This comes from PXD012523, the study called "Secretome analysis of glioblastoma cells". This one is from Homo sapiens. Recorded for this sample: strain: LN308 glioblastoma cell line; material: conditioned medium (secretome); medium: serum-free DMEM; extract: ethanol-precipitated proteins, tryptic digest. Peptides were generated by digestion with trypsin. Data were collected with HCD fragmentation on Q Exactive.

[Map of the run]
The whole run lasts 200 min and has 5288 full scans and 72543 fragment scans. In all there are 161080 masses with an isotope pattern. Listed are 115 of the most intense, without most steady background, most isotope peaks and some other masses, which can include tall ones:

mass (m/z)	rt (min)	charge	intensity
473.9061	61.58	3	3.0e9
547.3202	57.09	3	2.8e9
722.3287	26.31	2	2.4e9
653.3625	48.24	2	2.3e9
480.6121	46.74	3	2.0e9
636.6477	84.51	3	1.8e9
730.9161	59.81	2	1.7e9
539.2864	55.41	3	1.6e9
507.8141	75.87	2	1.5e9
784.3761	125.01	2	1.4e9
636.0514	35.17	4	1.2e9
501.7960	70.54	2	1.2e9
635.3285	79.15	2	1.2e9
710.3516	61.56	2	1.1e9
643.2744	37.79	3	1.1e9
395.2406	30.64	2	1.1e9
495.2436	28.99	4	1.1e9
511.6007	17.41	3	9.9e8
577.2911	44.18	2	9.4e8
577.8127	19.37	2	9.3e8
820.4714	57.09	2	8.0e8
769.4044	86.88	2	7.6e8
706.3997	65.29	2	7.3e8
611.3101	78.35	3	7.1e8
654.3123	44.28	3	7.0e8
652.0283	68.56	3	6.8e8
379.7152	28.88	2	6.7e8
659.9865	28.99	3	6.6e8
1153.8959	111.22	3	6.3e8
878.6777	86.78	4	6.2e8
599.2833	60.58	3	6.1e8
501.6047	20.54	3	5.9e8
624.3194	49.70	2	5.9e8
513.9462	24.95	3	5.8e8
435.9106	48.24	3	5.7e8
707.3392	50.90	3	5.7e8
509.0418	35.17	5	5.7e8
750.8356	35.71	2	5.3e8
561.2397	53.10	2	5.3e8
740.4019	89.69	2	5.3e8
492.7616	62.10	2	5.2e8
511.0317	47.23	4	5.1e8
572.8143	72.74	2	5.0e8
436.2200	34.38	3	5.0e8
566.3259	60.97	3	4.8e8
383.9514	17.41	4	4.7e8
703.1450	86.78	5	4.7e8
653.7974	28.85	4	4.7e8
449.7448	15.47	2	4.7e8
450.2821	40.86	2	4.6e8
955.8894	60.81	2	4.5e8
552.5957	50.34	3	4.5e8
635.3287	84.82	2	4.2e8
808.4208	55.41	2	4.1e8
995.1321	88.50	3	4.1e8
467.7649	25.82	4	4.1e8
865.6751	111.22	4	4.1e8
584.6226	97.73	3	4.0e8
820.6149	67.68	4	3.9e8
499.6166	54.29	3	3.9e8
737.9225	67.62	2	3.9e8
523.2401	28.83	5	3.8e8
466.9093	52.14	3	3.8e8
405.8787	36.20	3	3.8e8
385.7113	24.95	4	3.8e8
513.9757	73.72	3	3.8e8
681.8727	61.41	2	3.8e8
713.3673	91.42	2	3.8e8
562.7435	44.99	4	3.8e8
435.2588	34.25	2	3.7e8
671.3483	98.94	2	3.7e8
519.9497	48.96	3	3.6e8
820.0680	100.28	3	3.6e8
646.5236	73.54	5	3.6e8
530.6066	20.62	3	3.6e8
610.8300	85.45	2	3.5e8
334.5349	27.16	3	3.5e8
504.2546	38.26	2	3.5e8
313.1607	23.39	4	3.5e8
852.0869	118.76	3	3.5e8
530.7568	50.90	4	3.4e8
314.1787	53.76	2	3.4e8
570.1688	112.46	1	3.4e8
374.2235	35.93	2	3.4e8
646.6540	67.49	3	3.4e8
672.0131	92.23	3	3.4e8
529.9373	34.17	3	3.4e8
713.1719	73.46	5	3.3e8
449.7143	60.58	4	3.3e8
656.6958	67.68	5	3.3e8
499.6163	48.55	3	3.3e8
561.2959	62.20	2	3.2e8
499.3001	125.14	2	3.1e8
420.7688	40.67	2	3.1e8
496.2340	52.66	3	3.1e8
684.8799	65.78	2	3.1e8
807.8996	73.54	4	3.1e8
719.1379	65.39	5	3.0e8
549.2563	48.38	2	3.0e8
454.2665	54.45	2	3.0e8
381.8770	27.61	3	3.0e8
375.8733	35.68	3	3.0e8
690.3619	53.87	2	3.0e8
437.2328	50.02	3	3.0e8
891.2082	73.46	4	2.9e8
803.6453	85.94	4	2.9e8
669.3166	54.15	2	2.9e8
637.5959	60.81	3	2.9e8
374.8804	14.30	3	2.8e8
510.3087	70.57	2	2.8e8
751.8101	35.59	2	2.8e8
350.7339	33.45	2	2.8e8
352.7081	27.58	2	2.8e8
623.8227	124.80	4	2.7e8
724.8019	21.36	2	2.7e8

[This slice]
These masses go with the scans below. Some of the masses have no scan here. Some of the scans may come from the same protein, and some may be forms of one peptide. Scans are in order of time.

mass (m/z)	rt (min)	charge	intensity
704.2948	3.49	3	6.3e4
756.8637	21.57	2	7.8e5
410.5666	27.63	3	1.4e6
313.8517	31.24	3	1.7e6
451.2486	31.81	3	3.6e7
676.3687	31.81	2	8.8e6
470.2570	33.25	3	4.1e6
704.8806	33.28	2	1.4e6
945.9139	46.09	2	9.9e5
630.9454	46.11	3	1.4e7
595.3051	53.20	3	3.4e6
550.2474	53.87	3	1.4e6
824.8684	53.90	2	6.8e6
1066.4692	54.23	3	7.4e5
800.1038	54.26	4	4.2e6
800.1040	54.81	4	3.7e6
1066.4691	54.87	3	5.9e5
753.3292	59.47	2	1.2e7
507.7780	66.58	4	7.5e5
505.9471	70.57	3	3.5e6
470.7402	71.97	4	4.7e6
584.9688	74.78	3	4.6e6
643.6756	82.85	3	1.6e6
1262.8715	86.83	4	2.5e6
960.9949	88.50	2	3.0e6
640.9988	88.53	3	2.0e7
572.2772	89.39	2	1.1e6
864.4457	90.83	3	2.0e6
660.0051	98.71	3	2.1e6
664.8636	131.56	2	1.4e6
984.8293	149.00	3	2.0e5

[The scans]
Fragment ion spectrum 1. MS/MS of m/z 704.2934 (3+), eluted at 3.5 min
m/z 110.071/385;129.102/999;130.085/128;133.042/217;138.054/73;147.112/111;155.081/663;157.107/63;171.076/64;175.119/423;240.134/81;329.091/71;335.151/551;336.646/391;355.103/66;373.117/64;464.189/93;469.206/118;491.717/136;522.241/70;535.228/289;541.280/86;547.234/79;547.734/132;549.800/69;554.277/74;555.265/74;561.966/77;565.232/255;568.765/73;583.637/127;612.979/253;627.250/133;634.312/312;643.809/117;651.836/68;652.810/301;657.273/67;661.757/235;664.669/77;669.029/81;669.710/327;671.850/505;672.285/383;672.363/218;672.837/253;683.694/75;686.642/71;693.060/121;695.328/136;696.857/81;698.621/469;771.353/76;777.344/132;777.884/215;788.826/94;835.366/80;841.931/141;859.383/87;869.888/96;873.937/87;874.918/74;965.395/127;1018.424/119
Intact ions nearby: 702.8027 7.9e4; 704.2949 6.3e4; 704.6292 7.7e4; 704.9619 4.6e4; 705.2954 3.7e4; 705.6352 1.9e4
Interpretation: (pyro)-QTC(cam)ANNRHQC(cam)SVHAEC(cam)R
Certainty: 99%
From: Nidogen-1 (NID1, P14543)
Annotation: 110.07 imm. H; 133.04 imm. C(cam); 157.11 y1-H2O; 175.12 y1; 335.15 y2; 336.65 y5^2; 355.10 b3-H2O; 373.12 b3; 464.19 y3; 535.23 y4; 547.23 b9^2; 565.23 y9-NH3^2; 627.25 b10^2; 661.76 b11-H2O^2; 672.29 y5; 698.62 precursor-NH3^3; 771.35 y6; 777.34 y12^2; 788.83 b13^2; 869.89 y14^2; 965.40 b8; 1018.42 y8

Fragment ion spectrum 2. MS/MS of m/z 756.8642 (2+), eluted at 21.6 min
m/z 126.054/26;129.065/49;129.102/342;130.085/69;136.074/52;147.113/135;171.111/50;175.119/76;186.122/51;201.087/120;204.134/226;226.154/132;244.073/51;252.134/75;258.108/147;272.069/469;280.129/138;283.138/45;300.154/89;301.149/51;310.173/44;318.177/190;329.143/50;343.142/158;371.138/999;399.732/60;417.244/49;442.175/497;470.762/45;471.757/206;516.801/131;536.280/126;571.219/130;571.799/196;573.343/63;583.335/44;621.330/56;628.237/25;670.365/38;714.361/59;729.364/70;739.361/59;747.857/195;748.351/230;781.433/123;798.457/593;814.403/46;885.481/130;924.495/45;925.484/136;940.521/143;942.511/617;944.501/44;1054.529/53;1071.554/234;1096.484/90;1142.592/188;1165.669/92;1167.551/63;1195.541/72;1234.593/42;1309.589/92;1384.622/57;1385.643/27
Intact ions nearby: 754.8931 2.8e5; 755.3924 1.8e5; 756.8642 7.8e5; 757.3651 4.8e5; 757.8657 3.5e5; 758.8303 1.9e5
Interpretation: (pyro)-QC(cam)VAEGSPQRVNGK
Certainty: 99%
From: Nidogen-1 (NID1, P14543)
Annotation: 129.10 y1-H2O; 130.09 y1-NH3; 147.11 y1; 171.11 internal VA; 186.12 y2-H2O; 201.09 internal AE; 204.13 y2; 244.07 a2; 258.11 internal AEG; 272.07 b2; 300.15 internal VAE; 301.15 y3-NH3; 318.18 y3; 343.14 a3; 371.14 b3; 399.73 y7^2; 417.24 y4; 442.18 b4; 471.76 y9^2; 536.28 y10^2; 571.22 b5; 571.80 y11^2; 573.34 y5; 621.33 y12^2; 628.24 b6; 747.86 precursor-H2O^2; 748.35 precursor-NH3^2; 781.43 y7-NH3; 798.46 y7; 885.48 y8; 924.50 y9-H2O; 925.48 y9-NH3; 942.51 y9; 1054.53 y10-NH3; 1071.55 y10; 1096.48 b10; 1142.59 y11; 1167.55 a11; 1195.54 b11; 1309.59 b12

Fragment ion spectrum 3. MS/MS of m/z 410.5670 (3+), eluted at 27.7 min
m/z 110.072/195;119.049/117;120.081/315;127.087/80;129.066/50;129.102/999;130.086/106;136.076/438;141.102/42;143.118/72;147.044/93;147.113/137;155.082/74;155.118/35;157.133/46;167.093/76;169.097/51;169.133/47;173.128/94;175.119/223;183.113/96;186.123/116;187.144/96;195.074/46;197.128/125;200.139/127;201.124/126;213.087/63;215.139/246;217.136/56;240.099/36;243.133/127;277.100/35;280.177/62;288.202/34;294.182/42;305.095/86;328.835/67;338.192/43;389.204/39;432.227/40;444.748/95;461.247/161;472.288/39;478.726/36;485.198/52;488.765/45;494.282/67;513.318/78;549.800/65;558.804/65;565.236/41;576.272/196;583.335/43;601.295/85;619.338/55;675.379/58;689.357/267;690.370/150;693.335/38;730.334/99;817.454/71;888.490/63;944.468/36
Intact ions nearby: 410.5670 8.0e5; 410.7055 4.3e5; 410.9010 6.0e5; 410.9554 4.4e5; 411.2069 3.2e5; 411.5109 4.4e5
Interpretation: IEVAKLDGTQR
Certainty: 99%
From: Nidogen-1 (NID1, P14543)
Annotation: 175.12 y1; 215.14 a2; 243.13 b2; 444.75 y8^2; 461.25 y4; 494.28 y9^2; 549.80 y10-H2O^2; 558.80 y10^2; 576.27 y5; 689.36 y6; 817.45 y7; 888.49 y8

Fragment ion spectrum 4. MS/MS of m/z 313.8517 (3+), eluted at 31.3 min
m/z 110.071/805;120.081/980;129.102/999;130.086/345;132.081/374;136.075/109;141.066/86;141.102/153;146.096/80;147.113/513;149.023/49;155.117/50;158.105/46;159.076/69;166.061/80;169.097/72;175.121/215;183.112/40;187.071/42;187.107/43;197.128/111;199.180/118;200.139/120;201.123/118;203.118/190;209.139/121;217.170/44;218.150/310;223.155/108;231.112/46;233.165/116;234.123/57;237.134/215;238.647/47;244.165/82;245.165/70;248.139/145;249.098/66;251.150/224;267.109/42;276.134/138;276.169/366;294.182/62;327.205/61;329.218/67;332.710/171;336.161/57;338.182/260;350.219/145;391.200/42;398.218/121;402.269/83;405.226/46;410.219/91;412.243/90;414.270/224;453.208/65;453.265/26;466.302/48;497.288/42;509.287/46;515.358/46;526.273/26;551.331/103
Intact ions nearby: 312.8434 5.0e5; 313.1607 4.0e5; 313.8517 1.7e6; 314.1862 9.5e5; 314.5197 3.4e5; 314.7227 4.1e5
Interpretation: (cam)-AFLHVPAK
Certainty: 70%
From: Nidogen-1 (NID1, P14543), if the peptide is right
Annotation: 110.07 imm. H; 120.08 imm. F; 129.10 y1-H2O; 130.09 y1-NH3; 141.10 internal PA-CO; 147.11 y1; 158.11 y3^2; 169.10 internal PA; 197.13 internal VP; 200.14 y2-H2O; 201.12 y2-NH3; 209.14 internal HV-CO; 218.15 y2; 223.16 internal LH-CO; 237.13 internal HV; 248.14 a2; 251.15 internal LH; 276.13 b2; 276.17 y5^2; 332.71 y6^2; 350.22 internal LHV; 398.22 internal FLH; 405.23 internal HVPA; 414.27 y4; 497.29 internal FLHV; 526.27 b4; 551.33 y5

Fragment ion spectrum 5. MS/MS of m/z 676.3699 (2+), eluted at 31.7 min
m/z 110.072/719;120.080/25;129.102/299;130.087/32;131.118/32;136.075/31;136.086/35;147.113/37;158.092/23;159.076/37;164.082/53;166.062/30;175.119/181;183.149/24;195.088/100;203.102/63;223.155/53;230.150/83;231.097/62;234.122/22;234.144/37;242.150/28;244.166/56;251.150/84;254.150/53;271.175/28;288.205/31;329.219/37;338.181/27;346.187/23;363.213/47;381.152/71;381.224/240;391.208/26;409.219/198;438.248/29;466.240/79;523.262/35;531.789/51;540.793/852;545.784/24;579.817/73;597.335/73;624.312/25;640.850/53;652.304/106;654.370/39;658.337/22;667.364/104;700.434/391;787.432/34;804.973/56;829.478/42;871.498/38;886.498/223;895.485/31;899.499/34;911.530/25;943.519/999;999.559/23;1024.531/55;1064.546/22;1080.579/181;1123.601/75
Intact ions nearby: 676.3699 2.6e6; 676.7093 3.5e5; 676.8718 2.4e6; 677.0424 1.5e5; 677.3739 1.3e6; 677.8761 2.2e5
Interpretation: ASLHGGEPTTIIR
Certainty: 99%
From: Nidogen-1 (NID1, P14543)
Annotation: 110.07 imm. H; 158.09 y1-NH3; 159.08 b2; 175.12 y1; 195.09 internal HG; 203.10 internal TT; 223.16 internal LH-CO; 244.17 a3; 251.15 internal LH; 254.15 b3-H2O; 271.18 y2-NH3; 288.21 y2; 338.18 internal SLH; 381.15 internal HGGE; 381.22 a4; 391.21 b4-H2O; 409.22 b4; 438.25 a5; 466.24 b5; 523.26 b6; 531.79 y10-H2O^2; 540.79 y10^2; 597.34 y11^2; 624.31 a7; 640.85 y12^2; 652.30 b7; 667.36 precursor-H2O^2; 700.43 y6; 829.48 y7; 886.50 y8; 943.52 y9; 1080.58 y10

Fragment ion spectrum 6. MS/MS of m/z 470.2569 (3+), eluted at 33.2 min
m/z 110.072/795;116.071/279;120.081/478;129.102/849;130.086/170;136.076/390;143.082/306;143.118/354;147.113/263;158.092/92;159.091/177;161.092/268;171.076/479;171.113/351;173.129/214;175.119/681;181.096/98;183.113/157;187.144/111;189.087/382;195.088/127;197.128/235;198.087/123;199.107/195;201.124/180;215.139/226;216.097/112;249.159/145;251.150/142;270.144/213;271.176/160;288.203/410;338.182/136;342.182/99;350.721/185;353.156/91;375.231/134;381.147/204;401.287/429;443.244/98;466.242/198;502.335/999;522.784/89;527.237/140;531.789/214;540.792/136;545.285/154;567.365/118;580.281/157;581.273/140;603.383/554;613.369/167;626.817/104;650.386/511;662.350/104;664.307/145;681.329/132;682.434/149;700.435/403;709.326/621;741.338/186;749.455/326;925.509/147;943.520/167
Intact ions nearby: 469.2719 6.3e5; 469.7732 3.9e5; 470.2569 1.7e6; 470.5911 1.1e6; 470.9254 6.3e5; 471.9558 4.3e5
Compared with scan 5, this peptide measures about 57.02 Da heavier. The peaks in common include that scan's y1, y2, y6, y9 and y10^2. Moved by the same mass: that scan's b2 to 216.10, b4 to 466.24, b6 to 580.28, b7 to 709.33.
Interpretation: (cam)-ASLHGGEPTTIIR
Certainty: 75%
From: Nidogen-1 (NID1, P14543), if the peptide is right
Annotation: 110.07 imm. H; 158.09 y1-NH3; 171.11 internal PT-CO; 173.13 internal SL-CO; 175.12 y1; 181.10 internal PT-H2O; 183.11 internal SL-H2O; 187.14 internal TI-CO; 195.09 internal HG; 197.13 internal TI-H2O; 198.09 b2-H2O; 199.11 internal PT; 201.12 internal SL; 215.14 internal TI; 216.10 b2; 251.15 internal LH; 271.18 y2-NH3; 288.20 y2; 338.18 internal SLH; 350.72 y6^2; 401.29 y3; 466.24 b4; 502.34 y4; 531.79 y10-H2O^2; 540.79 y10^2; 580.28 b6; 603.38 y5; 681.33 a7; 700.44 y6; 709.33 b7; 925.51 y9-H2O; 943.52 y9

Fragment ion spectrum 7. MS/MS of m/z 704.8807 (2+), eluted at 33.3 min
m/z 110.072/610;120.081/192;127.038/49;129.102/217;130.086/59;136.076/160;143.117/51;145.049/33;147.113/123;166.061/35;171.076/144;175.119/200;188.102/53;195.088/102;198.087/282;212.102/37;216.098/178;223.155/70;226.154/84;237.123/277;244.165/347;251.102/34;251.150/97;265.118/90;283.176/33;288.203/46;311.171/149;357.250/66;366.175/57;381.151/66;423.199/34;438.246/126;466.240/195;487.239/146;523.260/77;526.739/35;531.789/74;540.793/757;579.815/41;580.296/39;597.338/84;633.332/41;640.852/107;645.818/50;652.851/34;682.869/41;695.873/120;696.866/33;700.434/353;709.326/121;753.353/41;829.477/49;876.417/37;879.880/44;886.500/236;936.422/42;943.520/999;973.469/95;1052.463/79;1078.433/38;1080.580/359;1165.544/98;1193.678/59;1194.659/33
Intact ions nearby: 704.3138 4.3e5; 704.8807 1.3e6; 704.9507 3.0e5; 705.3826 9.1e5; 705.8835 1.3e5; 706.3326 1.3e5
Relative to scan 5, the neutral mass is about 57.02 Da heavier. Recurring here: that scan's y6, y7, y8, y9, y10, y10^2, y11^2 and y12^2. Moved by the same mass: scan 5's b2 to 216.10, b4 to 466.24, b5 to 523.26, b7 to 709.33.
Interpretation: (cam)-ASLHGGEPTTIIR
Certainty: 80%
From: Nidogen-1 (NID1, P14543), if the peptide is right
Annotation: 110.07 imm. H; 175.12 y1; 188.10 a2; 195.09 internal HG; 198.09 b2-H2O; 216.10 b2; 223.16 internal LH-CO; 251.15 internal LH; 288.20 y2; 311.17 b3-H2O; 381.15 internal HGGE; 438.25 a4; 466.24 b4; 523.26 b5; 531.79 y10-H2O^2; 540.79 y10^2; 597.34 y11^2; 640.85 y12^2; 695.87 precursor-H2O^2; 700.43 y6; 709.33 b7; 829.48 y7; 886.50 y8; 943.52 y9; 1080.58 y10

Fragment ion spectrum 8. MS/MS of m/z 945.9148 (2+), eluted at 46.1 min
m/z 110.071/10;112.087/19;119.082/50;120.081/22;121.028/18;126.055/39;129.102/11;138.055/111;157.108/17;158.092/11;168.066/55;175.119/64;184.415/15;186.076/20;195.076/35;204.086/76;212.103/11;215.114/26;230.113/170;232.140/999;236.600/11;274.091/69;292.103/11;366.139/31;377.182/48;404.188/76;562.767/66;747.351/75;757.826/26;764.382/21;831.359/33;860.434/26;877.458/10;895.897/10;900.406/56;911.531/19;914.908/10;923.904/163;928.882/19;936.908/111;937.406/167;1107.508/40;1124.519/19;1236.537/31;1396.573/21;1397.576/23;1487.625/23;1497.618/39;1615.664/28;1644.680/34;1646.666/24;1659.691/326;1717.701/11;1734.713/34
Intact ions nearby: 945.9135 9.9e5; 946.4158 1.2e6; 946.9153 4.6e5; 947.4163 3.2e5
Interpretation: TQFTC(cam)EC(cam)SIGFRGDGR
Certainty: 99%
From: Nidogen-1 (NID1, P14543)
Annotation: 112.09 imm. R-NH3; 120.08 imm. F; 157.11 y1-H2O; 158.09 y1-NH3; 175.12 y1; 212.10 b2-H2O; 215.11 y2-NH3; 230.11 b2; 232.14 y2; 377.18 b3; 404.19 y4; 562.77 y10^2; 747.35 y7-NH3; 757.83 y13^2; 764.38 y7; 831.36 y14^2; 860.43 y8-NH3; 877.46 y8; 936.91 precursor-H2O^2; 937.41 precursor-NH3^2; 1107.51 y10-NH3; 1124.52 y10; 1236.54 y11-NH3; 1396.57 y12-NH3; 1397.58 y12-NH3 isotope; 1487.63 b12; 1497.62 y13-NH3; 1644.68 y14-NH3; 1659.69 b14

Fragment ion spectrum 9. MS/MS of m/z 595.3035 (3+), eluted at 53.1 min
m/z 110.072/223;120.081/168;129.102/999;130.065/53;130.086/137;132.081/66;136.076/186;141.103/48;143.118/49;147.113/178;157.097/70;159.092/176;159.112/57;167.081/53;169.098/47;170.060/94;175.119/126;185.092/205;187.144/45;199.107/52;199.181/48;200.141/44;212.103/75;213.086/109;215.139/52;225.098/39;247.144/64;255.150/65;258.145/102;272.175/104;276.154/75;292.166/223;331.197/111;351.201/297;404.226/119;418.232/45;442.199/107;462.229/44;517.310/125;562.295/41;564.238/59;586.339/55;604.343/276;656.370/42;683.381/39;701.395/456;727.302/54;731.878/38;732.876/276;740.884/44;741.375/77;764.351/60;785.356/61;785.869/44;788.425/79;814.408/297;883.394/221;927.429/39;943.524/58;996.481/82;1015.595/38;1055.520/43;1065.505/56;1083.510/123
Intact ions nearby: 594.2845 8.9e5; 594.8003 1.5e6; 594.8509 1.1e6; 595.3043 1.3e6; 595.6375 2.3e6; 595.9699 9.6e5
Interpretation: (cam)-VYYREDLSPSITQR
Certainty: 85%
From: Nidogen-1 (NID1, P14543)
Annotation: 129.10 a1; 136.08 imm. Y; 157.10 b1; 167.08 internal SP-H2O; 175.12 y1; 185.09 internal SP; 187.14 internal IT-CO; 215.14 internal IT; 292.17 a2; 351.20 y6^2; 404.23 y3; 442.20 b6^2; 517.31 y4; 564.24 internal YRED; 604.34 y5; 683.38 y6-H2O; 701.40 y6; 732.88 y12^2; 741.38 b12^2; 788.43 y7; 814.41 y13^2; 883.39 b6; 996.48 b7; 1055.52 a8; 1065.51 b8-H2O; 1083.51 b8

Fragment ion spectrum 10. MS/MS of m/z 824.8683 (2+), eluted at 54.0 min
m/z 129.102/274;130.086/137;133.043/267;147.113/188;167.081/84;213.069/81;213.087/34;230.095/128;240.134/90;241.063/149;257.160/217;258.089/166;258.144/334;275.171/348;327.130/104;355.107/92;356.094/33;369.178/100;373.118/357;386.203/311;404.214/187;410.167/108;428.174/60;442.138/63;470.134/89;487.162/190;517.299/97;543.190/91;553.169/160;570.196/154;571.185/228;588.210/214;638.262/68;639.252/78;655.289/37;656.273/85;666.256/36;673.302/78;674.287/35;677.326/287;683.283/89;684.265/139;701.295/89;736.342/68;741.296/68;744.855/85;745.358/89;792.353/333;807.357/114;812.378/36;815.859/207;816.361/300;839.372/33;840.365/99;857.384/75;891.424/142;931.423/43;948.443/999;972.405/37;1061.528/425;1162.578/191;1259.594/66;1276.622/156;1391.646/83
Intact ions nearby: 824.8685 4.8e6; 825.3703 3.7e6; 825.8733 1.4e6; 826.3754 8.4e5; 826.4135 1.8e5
Interpretation: C(cam)PDNTLGVDC(cam)IEQK
Certainty: 99%
From: Nidogen-1 (NID1, P14543)
Annotation: 129.10 y1-H2O; 130.09 y1-NH3; 133.04 a1; 147.11 y1; 213.09 internal PD; 230.10 a2; 257.16 y2-H2O; 258.09 b2; 258.14 y2-NH3; 275.17 y2; 327.13 internal PDN; 355.11 b3-H2O; 373.12 b3; 386.20 y3-H2O; 404.21 y3; 428.17 internal PDNT; 470.13 b4-NH3; 487.16 b4; 517.30 y4; 570.20 b5-H2O; 571.19 b5-NH3; 588.21 b5; 673.30 a6; 677.33 y5; 683.28 b6-H2O; 684.27 b6-NH3; 701.30 b6; 736.34 y13-NH3^2; 741.30 b7-NH3; 744.86 y13^2; 745.36 y13^2 isotope; 792.35 y6; 815.86 precursor-H2O^2; 816.36 precursor-NH3^2; 839.37 b8-H2O; 840.37 b8-NH3; 857.38 b8; 891.42 y7; 931.42 y8-NH3; 948.44 y8; 972.41 b9; 1061.53 y9; 1162.58 y10; 1259.59 y11-NH3; 1276.62 y11; 1391.65 y12

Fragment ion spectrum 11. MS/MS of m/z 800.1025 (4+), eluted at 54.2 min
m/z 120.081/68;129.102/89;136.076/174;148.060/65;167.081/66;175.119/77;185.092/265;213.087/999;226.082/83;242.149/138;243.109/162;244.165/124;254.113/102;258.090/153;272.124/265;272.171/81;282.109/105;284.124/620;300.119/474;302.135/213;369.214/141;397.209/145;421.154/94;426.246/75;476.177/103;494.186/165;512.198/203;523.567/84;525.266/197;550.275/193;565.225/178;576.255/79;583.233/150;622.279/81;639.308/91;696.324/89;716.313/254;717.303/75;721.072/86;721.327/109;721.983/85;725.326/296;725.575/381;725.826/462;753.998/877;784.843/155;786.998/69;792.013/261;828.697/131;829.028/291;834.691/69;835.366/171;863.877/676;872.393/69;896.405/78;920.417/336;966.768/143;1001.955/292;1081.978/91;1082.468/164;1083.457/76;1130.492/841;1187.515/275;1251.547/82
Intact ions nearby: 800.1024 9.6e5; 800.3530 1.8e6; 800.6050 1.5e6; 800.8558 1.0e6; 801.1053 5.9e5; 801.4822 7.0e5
Interpretation: (+26)-EGSPDALQNPC(cam)YIGTHGC(cam)DTNAAC(cam)RPGPR
Certainty: 90%
From: Nidogen-1 (NID1, P14543)
Annotation: 136.08 imm. Y; 175.12 y1; 185.09 a2; 213.09 b2; 242.15 internal LQ; 243.11 internal QN; 258.09 internal PC(cam); 272.12 a3; 272.17 y2; 282.11 b3-H2O; 284.12 internal PDA; 300.12 b3; 397.21 internal PDAL; 421.15 internal PC(cam)Y; 426.25 y4; 494.19 b5-H2O; 512.20 b5; 523.57 y14^3; 525.27 internal PDALQ; 550.28 y10^2; 565.23 b6-H2O; 576.26 y16^3; 583.23 b6; 639.31 internal PDALQN; 696.32 b7; 716.31 y13^2; 725.33 y26^4; 725.58 y26^4 isotope; 725.83 y26^4 2nd isotope; 754.00 y20^3; 784.84 y14^2; 792.01 y21^3; 834.69 y22^3; 835.37 y15^2; 863.88 y16^2; 872.39 y23^3; 920.42 y17^2; 966.77 y26^3; 1001.96 y18^2; 1130.49 y20^2; 1187.52 y21^2; 1251.55 y22^2

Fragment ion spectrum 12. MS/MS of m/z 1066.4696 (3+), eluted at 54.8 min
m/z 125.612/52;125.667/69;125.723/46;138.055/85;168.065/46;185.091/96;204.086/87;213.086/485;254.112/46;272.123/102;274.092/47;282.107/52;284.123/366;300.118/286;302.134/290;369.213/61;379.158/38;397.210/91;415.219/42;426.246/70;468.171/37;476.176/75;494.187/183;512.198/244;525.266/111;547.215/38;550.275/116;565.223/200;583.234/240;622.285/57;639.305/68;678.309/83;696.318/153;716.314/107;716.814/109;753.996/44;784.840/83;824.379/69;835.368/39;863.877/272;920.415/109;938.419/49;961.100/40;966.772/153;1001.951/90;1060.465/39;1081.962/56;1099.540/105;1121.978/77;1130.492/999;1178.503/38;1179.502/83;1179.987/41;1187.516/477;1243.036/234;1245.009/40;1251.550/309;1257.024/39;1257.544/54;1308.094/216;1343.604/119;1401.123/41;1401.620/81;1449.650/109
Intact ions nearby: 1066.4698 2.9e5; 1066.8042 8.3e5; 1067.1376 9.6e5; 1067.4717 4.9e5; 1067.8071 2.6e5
Same neutral mass as scan 11, at another charge. Shared peaks include scan 11's y14^2, y15^2, y16^2, y17^2, y18^2, y20^2, y21^2 and y22^2.
Interpretation: (+26)-EGSPDALQNPC(cam)YIGTHGC(cam)DTNAAC(cam)RPGPR
Certainty: 90%
From: Nidogen-1 (NID1, P14543)
Annotation: 185.09 a2; 213.09 b2; 272.12 a3; 282.11 b3-H2O; 284.12 internal PDA; 300.12 b3; 379.16 b4-H2O; 397.21 internal PDAL; 426.25 y4; 494.19 b5-H2O; 512.20 b5; 525.27 internal PDALQ; 550.28 y10^2; 565.22 b6-H2O; 583.23 b6; 639.31 internal PDALQN; 678.31 b7-H2O; 696.32 b7; 716.31 y13^2; 716.81 y13^2 isotope; 784.84 y14^2; 824.38 b8; 835.37 y15^2; 863.88 y16^2; 920.42 y17^2; 938.42 b9; 1001.95 y18^2; 1060.47 precursor-H2O^3; 1081.96 y19^2; 1099.54 y10; 1121.98 y20-NH3^2; 1130.49 y20^2; 1178.50 y21-H2O^2; 1187.52 y21^2; 1243.04 y22-NH3^2; 1251.55 y22^2; 1308.09 y23^2; 1343.60 y24^2; 1401.12 y25^2; 1401.62 y25^2 isotope; 1449.65 y26^2

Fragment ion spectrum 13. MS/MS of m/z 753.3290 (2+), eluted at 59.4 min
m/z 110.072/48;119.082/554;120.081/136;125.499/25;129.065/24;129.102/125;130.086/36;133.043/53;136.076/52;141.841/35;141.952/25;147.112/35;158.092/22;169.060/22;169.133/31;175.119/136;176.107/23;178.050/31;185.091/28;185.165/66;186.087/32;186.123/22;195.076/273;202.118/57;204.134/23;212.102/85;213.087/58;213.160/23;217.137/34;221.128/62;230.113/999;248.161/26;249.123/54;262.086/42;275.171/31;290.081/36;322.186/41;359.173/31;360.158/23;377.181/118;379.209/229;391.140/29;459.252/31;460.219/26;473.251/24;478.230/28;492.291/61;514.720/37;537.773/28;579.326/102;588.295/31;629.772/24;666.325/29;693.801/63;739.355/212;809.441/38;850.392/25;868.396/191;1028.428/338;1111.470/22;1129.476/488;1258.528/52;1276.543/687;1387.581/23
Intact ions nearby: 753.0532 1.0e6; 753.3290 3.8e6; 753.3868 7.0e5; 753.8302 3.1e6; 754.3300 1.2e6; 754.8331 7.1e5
Relative to scan 8, this peptide measures about 385.17 Da lighter. The peaks in common include scan 8's b2, b3 and y1. Shifted by that mass: scan 8's y7 to 379.21 (y3 here), y8 to 492.29 (y4 here), y10 to 739.36 (y6 here).
Interpretation: TQFTC(cam)EC(cam)SIGFR
Certainty: 99%
From: Nidogen-1 (NID1, P14543)
Annotation: 120.08 imm. F; 133.04 imm. C(cam); 158.09 y1-NH3; 175.12 y1; 202.12 a2; 212.10 b2-H2O; 213.09 b2-NH3; 221.13 internal FT-CO; 230.11 b2; 249.12 internal FT; 262.09 internal TC(cam); 290.08 internal C(cam)E; 322.19 y2; 359.17 b3-H2O; 360.16 b3-NH3; 377.18 b3; 379.21 y3; 460.22 b4-H2O; 478.23 b4; 492.29 y4; 514.72 y8^2; 579.33 y5; 629.77 y10-H2O^2; 693.80 y11-H2O^2; 739.36 y6; 850.39 y7-H2O; 868.40 y7; 1028.43 y8; 1111.47 y9-H2O; 1129.48 y9; 1258.53 y10-H2O; 1276.54 y10; 1387.58 y11-NH3

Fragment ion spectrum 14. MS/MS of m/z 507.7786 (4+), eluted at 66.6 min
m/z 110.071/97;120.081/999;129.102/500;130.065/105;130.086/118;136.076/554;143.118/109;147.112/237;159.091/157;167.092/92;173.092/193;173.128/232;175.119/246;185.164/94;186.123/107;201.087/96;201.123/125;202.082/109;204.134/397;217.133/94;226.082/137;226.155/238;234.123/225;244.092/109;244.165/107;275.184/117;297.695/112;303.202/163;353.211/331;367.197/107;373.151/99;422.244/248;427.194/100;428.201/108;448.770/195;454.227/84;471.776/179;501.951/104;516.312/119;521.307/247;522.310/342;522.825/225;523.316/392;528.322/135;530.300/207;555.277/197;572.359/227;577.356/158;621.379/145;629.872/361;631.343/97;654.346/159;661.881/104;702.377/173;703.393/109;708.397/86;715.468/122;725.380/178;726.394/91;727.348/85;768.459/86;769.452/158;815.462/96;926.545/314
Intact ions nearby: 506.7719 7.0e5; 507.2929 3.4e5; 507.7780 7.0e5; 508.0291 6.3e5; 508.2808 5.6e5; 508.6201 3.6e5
Interpretation: RKALEGLQYPFAVTSYGK
Certainty: 99%
From: Nidogen-1 (NID1, P14543)
Annotation: 120.08 imm. F; 129.10 y1-H2O; 130.09 y1-NH3; 136.08 imm. Y; 147.11 y1; 186.12 y2-H2O; 204.13 y2; 367.20 y3; 448.77 b8^2; 454.23 y4; 530.30 b9^2; 555.28 y5; 654.35 y6; 725.38 y7

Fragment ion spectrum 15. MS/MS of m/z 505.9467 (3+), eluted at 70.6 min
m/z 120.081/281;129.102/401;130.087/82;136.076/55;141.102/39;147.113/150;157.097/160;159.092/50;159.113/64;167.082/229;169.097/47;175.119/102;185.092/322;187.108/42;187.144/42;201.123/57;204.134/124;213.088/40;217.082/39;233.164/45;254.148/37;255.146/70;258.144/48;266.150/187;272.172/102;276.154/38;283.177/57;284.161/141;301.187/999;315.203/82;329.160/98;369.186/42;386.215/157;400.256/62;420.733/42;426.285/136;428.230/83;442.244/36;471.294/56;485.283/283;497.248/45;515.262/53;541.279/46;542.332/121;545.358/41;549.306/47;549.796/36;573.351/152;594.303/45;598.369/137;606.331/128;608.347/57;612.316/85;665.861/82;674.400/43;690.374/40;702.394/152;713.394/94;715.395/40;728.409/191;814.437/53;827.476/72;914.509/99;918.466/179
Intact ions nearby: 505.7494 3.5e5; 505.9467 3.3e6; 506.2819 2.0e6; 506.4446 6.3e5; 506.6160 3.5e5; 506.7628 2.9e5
Interpretation: (cam)-RVLFETDLVNPR
Certainty: 70%
From: Nidogen-1 (NID1, P14543), if the peptide is right
Annotation: 120.08 imm. F; 175.12 y1; 255.15 y2-NH3; 272.17 y2; 369.19 y3-NH3; 386.22 y3; 426.29 b3; 485.28 y4; 545.36 a4; 573.35 b4; 598.37 y5; 674.40 a5; 702.39 b5; 713.39 y6; 814.44 y7; 918.47 b7

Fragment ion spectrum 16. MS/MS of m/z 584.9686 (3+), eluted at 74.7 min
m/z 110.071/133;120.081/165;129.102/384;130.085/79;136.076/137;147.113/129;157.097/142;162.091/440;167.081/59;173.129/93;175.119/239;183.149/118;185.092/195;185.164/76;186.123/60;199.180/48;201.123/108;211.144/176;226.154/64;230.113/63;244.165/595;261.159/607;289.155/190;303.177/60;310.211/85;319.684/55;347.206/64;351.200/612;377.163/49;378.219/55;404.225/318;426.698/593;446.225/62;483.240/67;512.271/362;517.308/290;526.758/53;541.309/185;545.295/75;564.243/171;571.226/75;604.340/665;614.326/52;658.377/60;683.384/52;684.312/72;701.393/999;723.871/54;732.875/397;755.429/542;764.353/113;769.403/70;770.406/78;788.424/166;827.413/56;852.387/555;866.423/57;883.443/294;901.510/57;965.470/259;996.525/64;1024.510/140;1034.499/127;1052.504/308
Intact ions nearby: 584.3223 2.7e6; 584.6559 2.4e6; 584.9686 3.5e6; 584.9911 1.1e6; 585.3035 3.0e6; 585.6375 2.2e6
Interpretation: (+26)-VYYREDLSPSITQR
Certainty: 40%
From: Nidogen-1 (NID1, P14543), if the peptide is right
Annotation: 136.08 imm. Y; 157.10 internal SP-CO; 167.08 internal SP-H2O; 173.13 internal LS-CO; 175.12 y1; 185.09 internal SP; 201.12 internal LS; 230.11 internal TQ; 261.16 a2; 289.16 b2; 303.18 y2; 351.20 y6^2; 404.23 y3; 426.70 b6^2; 483.24 b7^2; 517.31 y4; 526.76 b8^2; 564.24 internal YRED; 604.34 y5; 683.38 y6-H2O; 701.39 y6; 723.87 y12-H2O^2; 732.88 y12^2; 788.42 y7; 852.39 b6; 901.51 y8; 965.47 b7; 1024.51 a8; 1034.50 b8-H2O; 1052.50 b8

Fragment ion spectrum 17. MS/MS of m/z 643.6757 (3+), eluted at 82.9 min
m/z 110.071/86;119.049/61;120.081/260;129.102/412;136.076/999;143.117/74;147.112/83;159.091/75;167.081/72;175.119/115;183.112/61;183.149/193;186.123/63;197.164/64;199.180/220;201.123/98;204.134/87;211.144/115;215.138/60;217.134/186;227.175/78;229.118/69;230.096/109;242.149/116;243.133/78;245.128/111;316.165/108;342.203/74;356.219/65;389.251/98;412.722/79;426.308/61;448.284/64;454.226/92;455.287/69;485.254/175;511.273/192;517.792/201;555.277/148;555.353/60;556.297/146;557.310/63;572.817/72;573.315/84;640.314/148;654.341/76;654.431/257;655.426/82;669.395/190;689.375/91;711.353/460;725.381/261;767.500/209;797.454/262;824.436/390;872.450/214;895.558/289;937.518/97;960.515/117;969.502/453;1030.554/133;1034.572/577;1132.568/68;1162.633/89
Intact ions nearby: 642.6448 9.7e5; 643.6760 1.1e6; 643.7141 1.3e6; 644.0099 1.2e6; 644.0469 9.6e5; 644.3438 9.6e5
Interpretation: KALE(cam)GLQYPFAVTSYGK
Certainty: 35%
Other candidates: (cam)-KALEGLQYPFAVTSYGK - 25%; K(cam)ALEGLQYPFAVTSYGK - 10%
From: Nidogen-1 (NID1, P14543), if the peptide is right
Annotation (best match): 120.08 imm. F; 129.10 y1-H2O; 136.08 imm. Y; 147.11 y1; 183.11 b2-NH3; 186.12 y2-H2O; 204.13 y2; 316.17 internal PFA; 454.23 y4; 485.25 y9^2; 555.28 y5; 654.34 y6; 669.40 b6; 725.38 y7; 797.45 b7; 872.45 y8; 960.52 b8; 969.50 y9; 1132.57 y10

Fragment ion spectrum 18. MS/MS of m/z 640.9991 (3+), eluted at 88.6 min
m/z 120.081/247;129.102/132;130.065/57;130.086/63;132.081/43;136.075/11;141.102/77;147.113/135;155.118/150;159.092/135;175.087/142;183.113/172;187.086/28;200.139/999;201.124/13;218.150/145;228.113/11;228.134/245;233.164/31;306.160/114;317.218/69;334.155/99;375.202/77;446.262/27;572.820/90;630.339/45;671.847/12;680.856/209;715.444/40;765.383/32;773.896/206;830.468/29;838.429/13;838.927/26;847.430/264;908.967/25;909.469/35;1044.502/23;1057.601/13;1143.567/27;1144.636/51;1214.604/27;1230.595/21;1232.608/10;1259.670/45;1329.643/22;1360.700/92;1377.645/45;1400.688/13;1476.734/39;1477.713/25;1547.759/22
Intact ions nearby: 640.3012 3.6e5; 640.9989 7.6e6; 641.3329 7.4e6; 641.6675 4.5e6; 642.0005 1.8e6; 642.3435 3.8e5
Interpretation: NIFWTDSNLDRIEVAK
Certainty: 99%
From: Nidogen-1 (NID1, P14543)
Annotation: 120.08 imm. F; 129.10 y1-H2O; 130.09 y1-NH3; 147.11 y1; 159.09 imm. W; 200.14 a2; 201.12 y2-NH3; 218.15 y2; 228.13 b2; 306.16 internal FW-CO; 317.22 y3; 334.16 internal FW; 375.20 b3; 446.26 y4; 572.82 y10^2; 630.34 y11^2; 671.85 y12-H2O^2; 680.86 y12^2; 715.44 y6; 765.38 y13-NH3^2; 773.90 y13^2; 830.47 y7; 838.43 y14-H2O^2; 847.43 y14^2; 1057.60 y9; 1144.64 y10; 1259.67 y11; 1360.70 y12

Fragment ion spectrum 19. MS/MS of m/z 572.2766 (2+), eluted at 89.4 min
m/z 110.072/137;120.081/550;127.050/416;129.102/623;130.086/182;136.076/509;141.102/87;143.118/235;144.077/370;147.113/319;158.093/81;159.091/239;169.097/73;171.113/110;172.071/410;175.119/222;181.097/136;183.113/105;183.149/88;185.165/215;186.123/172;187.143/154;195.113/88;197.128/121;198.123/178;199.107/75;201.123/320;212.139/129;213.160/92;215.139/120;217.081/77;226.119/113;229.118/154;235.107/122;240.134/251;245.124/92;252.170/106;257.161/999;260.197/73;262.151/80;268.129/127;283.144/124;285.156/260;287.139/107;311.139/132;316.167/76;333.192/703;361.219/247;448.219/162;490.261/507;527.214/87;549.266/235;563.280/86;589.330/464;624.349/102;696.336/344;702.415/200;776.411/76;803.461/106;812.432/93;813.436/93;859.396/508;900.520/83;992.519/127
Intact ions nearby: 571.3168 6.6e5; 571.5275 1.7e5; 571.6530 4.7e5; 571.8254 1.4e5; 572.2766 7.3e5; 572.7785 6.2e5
Interpretation: (cam)-NLYFTDWK
Certainty: 85%
From: Nidogen-1 (NID1, P14543)
Annotation: 120.08 imm. F; 129.10 y1-H2O; 130.09 y1-NH3; 136.08 imm. Y; 144.08 a1; 147.11 y1; 159.09 imm. W; 172.07 b1; 217.08 internal TD; 257.16 a2; 268.13 b2-NH3; 283.14 internal YF-CO; 285.16 b2; 311.14 internal YF; 316.17 y2-NH3; 333.19 y2; 448.22 b3; 527.21 internal YFTD; 549.27 y4; 696.34 b5; 859.40 y6

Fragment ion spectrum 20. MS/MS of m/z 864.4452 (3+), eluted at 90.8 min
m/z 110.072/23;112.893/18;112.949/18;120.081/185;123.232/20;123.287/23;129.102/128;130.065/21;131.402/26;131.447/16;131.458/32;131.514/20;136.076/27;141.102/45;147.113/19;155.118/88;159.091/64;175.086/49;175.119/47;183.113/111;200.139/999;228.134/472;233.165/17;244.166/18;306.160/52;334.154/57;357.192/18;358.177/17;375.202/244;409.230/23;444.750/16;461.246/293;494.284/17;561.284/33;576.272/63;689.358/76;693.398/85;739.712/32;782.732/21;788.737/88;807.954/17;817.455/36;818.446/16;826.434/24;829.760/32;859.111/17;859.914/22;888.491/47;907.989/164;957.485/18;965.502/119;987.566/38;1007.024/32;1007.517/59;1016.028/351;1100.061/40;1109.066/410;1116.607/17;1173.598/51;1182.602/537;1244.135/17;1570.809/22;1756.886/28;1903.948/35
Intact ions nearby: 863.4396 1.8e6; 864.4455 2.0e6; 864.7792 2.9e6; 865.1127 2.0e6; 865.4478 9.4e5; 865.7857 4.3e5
Compared with scan 18, this peptide measures about 670.34 Da heavier. Recurring here: scan 18's b2 and b3. Moved by the same mass, divided by the ion's charge: that scan's y1 to 817.46 (y7 here), y2 to 888.49 (y8 here), y3 to 987.57 (y9 here), y4 to 1116.61 (y10 here), y10^2 to 907.99 (y16^2 here).
Interpretation: NIFWTDSNLDRIEVAKLDGTQR
Certainty: 99%
From: Nidogen-1 (NID1, P14543)
Annotation: 120.08 imm. F; 159.09 imm. W; 175.12 y1; 200.14 a2; 228.13 b2; 306.16 internal FW-CO; 334.15 internal FW; 357.19 b3-H2O; 358.18 b3-NH3; 375.20 b3; 409.23 y7^2; 444.75 y8^2; 461.25 y4; 494.28 y9^2; 561.28 b4; 576.27 y5; 689.36 y6; 693.40 y12^2; 739.71 y19^3; 788.74 y20^3; 817.46 y7; 826.43 y21^3; 888.49 y8; 907.99 y16^2; 965.50 y17^2; 987.57 y9; 1007.02 y18-H2O^2; 1007.52 y18-NH3^2; 1016.03 y18^2; 1100.06 y19-H2O^2; 1109.07 y19^2; 1116.61 y10; 1173.60 y20-H2O^2; 1182.60 y20^2

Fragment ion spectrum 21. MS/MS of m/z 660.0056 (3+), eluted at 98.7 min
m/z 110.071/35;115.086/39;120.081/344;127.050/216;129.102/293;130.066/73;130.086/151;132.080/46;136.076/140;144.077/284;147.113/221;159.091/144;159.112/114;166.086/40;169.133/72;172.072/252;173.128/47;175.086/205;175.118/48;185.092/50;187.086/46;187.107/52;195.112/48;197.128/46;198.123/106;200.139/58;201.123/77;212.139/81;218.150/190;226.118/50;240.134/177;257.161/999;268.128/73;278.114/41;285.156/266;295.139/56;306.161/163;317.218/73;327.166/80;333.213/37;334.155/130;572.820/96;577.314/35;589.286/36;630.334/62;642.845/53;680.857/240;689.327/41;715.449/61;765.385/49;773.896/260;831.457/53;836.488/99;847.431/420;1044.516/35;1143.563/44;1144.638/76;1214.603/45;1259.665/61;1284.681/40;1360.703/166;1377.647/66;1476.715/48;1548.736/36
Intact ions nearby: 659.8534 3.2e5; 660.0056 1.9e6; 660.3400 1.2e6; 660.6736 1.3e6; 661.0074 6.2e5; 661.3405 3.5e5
Compared with scan 18, this peptide measures about 57.02 Da heavier. Shared peaks include that scan's y10, y10^2, y11, y11^2, y12, y12^2, y13^2 and y14^2. Shifted by that mass: that scan's b2 to 285.16.
Interpretation: (cam)-NIFWTDSNLDRIEVAK
Certainty: 85%
From: Nidogen-1 (NID1, P14543)
Annotation: 120.08 imm. F; 129.10 y1-H2O; 130.09 y1-NH3; 144.08 a1; 147.11 y1; 159.09 imm. W; 159.11 y3^2; 172.07 b1; 200.14 y2-H2O; 201.12 y2-NH3; 218.15 y2; 257.16 a2; 268.13 b2-NH3; 285.16 b2; 306.16 internal FW-CO; 317.22 y3; 334.16 internal FW; 572.82 y10^2; 630.33 y11^2; 680.86 y12^2; 715.45 y6; 765.39 y13-NH3^2; 773.90 y13^2; 847.43 y14^2; 1144.64 y10; 1259.67 y11; 1360.70 y12

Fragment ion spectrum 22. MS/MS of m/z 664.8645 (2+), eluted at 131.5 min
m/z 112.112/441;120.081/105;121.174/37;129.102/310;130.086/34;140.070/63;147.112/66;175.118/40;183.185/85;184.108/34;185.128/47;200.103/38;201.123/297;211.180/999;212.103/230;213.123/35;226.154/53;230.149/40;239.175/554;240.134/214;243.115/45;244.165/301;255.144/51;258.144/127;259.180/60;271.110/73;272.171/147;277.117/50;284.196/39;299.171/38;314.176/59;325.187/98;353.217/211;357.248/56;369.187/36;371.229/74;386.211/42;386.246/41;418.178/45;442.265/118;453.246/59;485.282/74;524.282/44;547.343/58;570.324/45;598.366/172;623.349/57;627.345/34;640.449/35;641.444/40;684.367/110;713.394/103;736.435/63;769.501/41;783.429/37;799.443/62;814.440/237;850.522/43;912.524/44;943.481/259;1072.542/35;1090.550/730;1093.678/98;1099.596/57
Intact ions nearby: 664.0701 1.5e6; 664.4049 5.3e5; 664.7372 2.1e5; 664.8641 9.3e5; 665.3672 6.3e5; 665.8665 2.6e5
Interpretation: (+26)-VLFETDLVNPR
Certainty: 70%
From: Nidogen-1 (NID1, P14543), if the peptide is right
Annotation: 120.08 imm. F; 175.12 y1; 184.11 internal NP-CO; 211.18 a2; 212.10 internal NP; 239.18 b2; 255.14 y2-NH3; 272.17 y2; 277.12 internal FE; 369.19 y3-NH3; 386.21 y3; 386.25 b3; 485.28 y4; 598.37 y5; 713.39 y6; 814.44 y7; 943.48 y8; 1072.54 y9-H2O; 1090.55 y9

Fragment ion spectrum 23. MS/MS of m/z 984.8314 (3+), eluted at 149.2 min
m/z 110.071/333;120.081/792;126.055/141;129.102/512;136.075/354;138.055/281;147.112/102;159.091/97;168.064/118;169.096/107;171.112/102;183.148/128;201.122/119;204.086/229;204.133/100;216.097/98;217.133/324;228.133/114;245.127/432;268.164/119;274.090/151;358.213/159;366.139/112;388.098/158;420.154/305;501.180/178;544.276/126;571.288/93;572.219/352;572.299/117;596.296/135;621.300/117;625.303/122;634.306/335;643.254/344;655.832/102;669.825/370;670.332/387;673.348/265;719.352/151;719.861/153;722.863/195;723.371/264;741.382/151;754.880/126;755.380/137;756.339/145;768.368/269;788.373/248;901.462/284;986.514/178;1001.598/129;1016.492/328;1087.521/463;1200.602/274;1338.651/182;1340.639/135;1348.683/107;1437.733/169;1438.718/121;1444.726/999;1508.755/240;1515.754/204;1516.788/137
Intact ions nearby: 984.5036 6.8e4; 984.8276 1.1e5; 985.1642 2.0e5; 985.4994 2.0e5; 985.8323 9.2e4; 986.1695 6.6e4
Interpretation: ESHPGLFPPTFGAVAPFLADLDTTD(-h2o)GLGK
Certainty: 70%
Other candidates: ESHPGLFPPTFGAVAPFLADLDTT(-h2o)DGLGK - 15%
From: Nidogen-1 (NID1, P14543)
Annotation (best match): 110.07 imm. H; 120.08 imm. F; 129.10 y1-H2O; 147.11 y1; 169.10 internal AP; 171.11 internal GL; 204.13 y2; 217.13 internal FP-CO; 228.13 internal GAV; 245.13 internal FP; 268.16 internal PGL; 358.21 internal LFP; 544.28 y11^2; 571.29 internal PPTFGA; 572.30 y6; 621.30 b6; 625.30 b12-H2O^2; 634.31 b12^2; 669.83 b13^2; 670.33 b13^2 isotope; 673.35 y7; 719.35 b14^2; 719.86 b14^2 isotope; 722.86 y14^2; 723.37 y14^2 isotope; 754.88 b15^2; 755.38 b15^2 isotope; 768.37 b7; 788.37 y8; 901.46 y9; 1016.49 y10; 1087.52 y11; 1200.60 y12; 1338.65 b13; 1437.73 b14; 1444.73 y14; 1508.76 b15; 1515.75 y15

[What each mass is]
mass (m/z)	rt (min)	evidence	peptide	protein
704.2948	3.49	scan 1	(pyro)-QTC(cam)ANNRHQC(cam)SVHAEC(cam)R	NID1
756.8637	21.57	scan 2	(pyro)-QC(cam)VAEGSPQRVNGK	NID1
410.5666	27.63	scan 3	IEVAKLDGTQR	NID1
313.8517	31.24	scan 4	(cam)-AFLHVPAK (uncertain)	NID1, if the peptide is right
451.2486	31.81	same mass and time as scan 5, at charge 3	ASLHGGEPTTIIR	NID1
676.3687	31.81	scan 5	ASLHGGEPTTIIR	NID1
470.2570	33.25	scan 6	(cam)-ASLHGGEPTTIIR (uncertain)	NID1, if the peptide is right
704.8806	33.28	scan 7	(cam)-ASLHGGEPTTIIR (uncertain)	NID1, if the peptide is right
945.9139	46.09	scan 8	TQFTC(cam)EC(cam)SIGFRGDGR	NID1
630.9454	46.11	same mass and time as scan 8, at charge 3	TQFTC(cam)EC(cam)SIGFRGDGR	NID1
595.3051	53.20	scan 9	(cam)-VYYREDLSPSITQR	NID1
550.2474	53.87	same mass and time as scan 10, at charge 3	C(cam)PDNTLGVDC(cam)IEQK	NID1
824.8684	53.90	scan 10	C(cam)PDNTLGVDC(cam)IEQK	NID1
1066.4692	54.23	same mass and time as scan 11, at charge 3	(+26)-EGSPDALQNPC(cam)YIGTHGC(cam)DTNAAC(cam)RPGPR	NID1
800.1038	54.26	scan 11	(+26)-EGSPDALQNPC(cam)YIGTHGC(cam)DTNAAC(cam)RPGPR	NID1
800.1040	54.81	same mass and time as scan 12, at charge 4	(+26)-EGSPDALQNPC(cam)YIGTHGC(cam)DTNAAC(cam)RPGPR	NID1
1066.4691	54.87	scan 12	(+26)-EGSPDALQNPC(cam)YIGTHGC(cam)DTNAAC(cam)RPGPR	NID1
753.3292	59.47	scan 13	TQFTC(cam)EC(cam)SIGFR	NID1
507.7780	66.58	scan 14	RKALEGLQYPFAVTSYGK	NID1
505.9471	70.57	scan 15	(cam)-RVLFETDLVNPR (uncertain)	NID1, if the peptide is right
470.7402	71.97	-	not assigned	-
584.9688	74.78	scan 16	(+26)-VYYREDLSPSITQR (only a guess)	NID1, if the peptide is right
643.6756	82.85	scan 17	KALE(cam)GLQYPFAVTSYGK (only a guess)	NID1, if the peptide is right
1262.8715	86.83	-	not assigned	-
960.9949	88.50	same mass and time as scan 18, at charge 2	NIFWTDSNLDRIEVAK	NID1
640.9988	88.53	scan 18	NIFWTDSNLDRIEVAK	NID1
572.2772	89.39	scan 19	(cam)-NLYFTDWK	NID1
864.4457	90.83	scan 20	NIFWTDSNLDRIEVAKLDGTQR	NID1
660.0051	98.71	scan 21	(cam)-NIFWTDSNLDRIEVAK	NID1
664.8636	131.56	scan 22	(+26)-VLFETDLVNPR (uncertain)	NID1, if the peptide is right
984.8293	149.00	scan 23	ESHPGLFPPTFGAVAPFLADLDTTD(-h2o)GLGK (site uncertain)	NID1

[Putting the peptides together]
- Scans 1, 2, 3, 5, 8, 9, 10, 11, 12, 13, 14, 18, 19, 20, 21 and 23: 14 peptides of Nidogen-1 (NID1, P14543). These scans cover residues 91-133, 388-404, 424-437, 662-706, 1005-1017, 1034-1055, 1144-1169 and 1234-1247 of its 1247 residues. Scans 4, 6, 7, 15, 16, 17 and 22 may belong here too.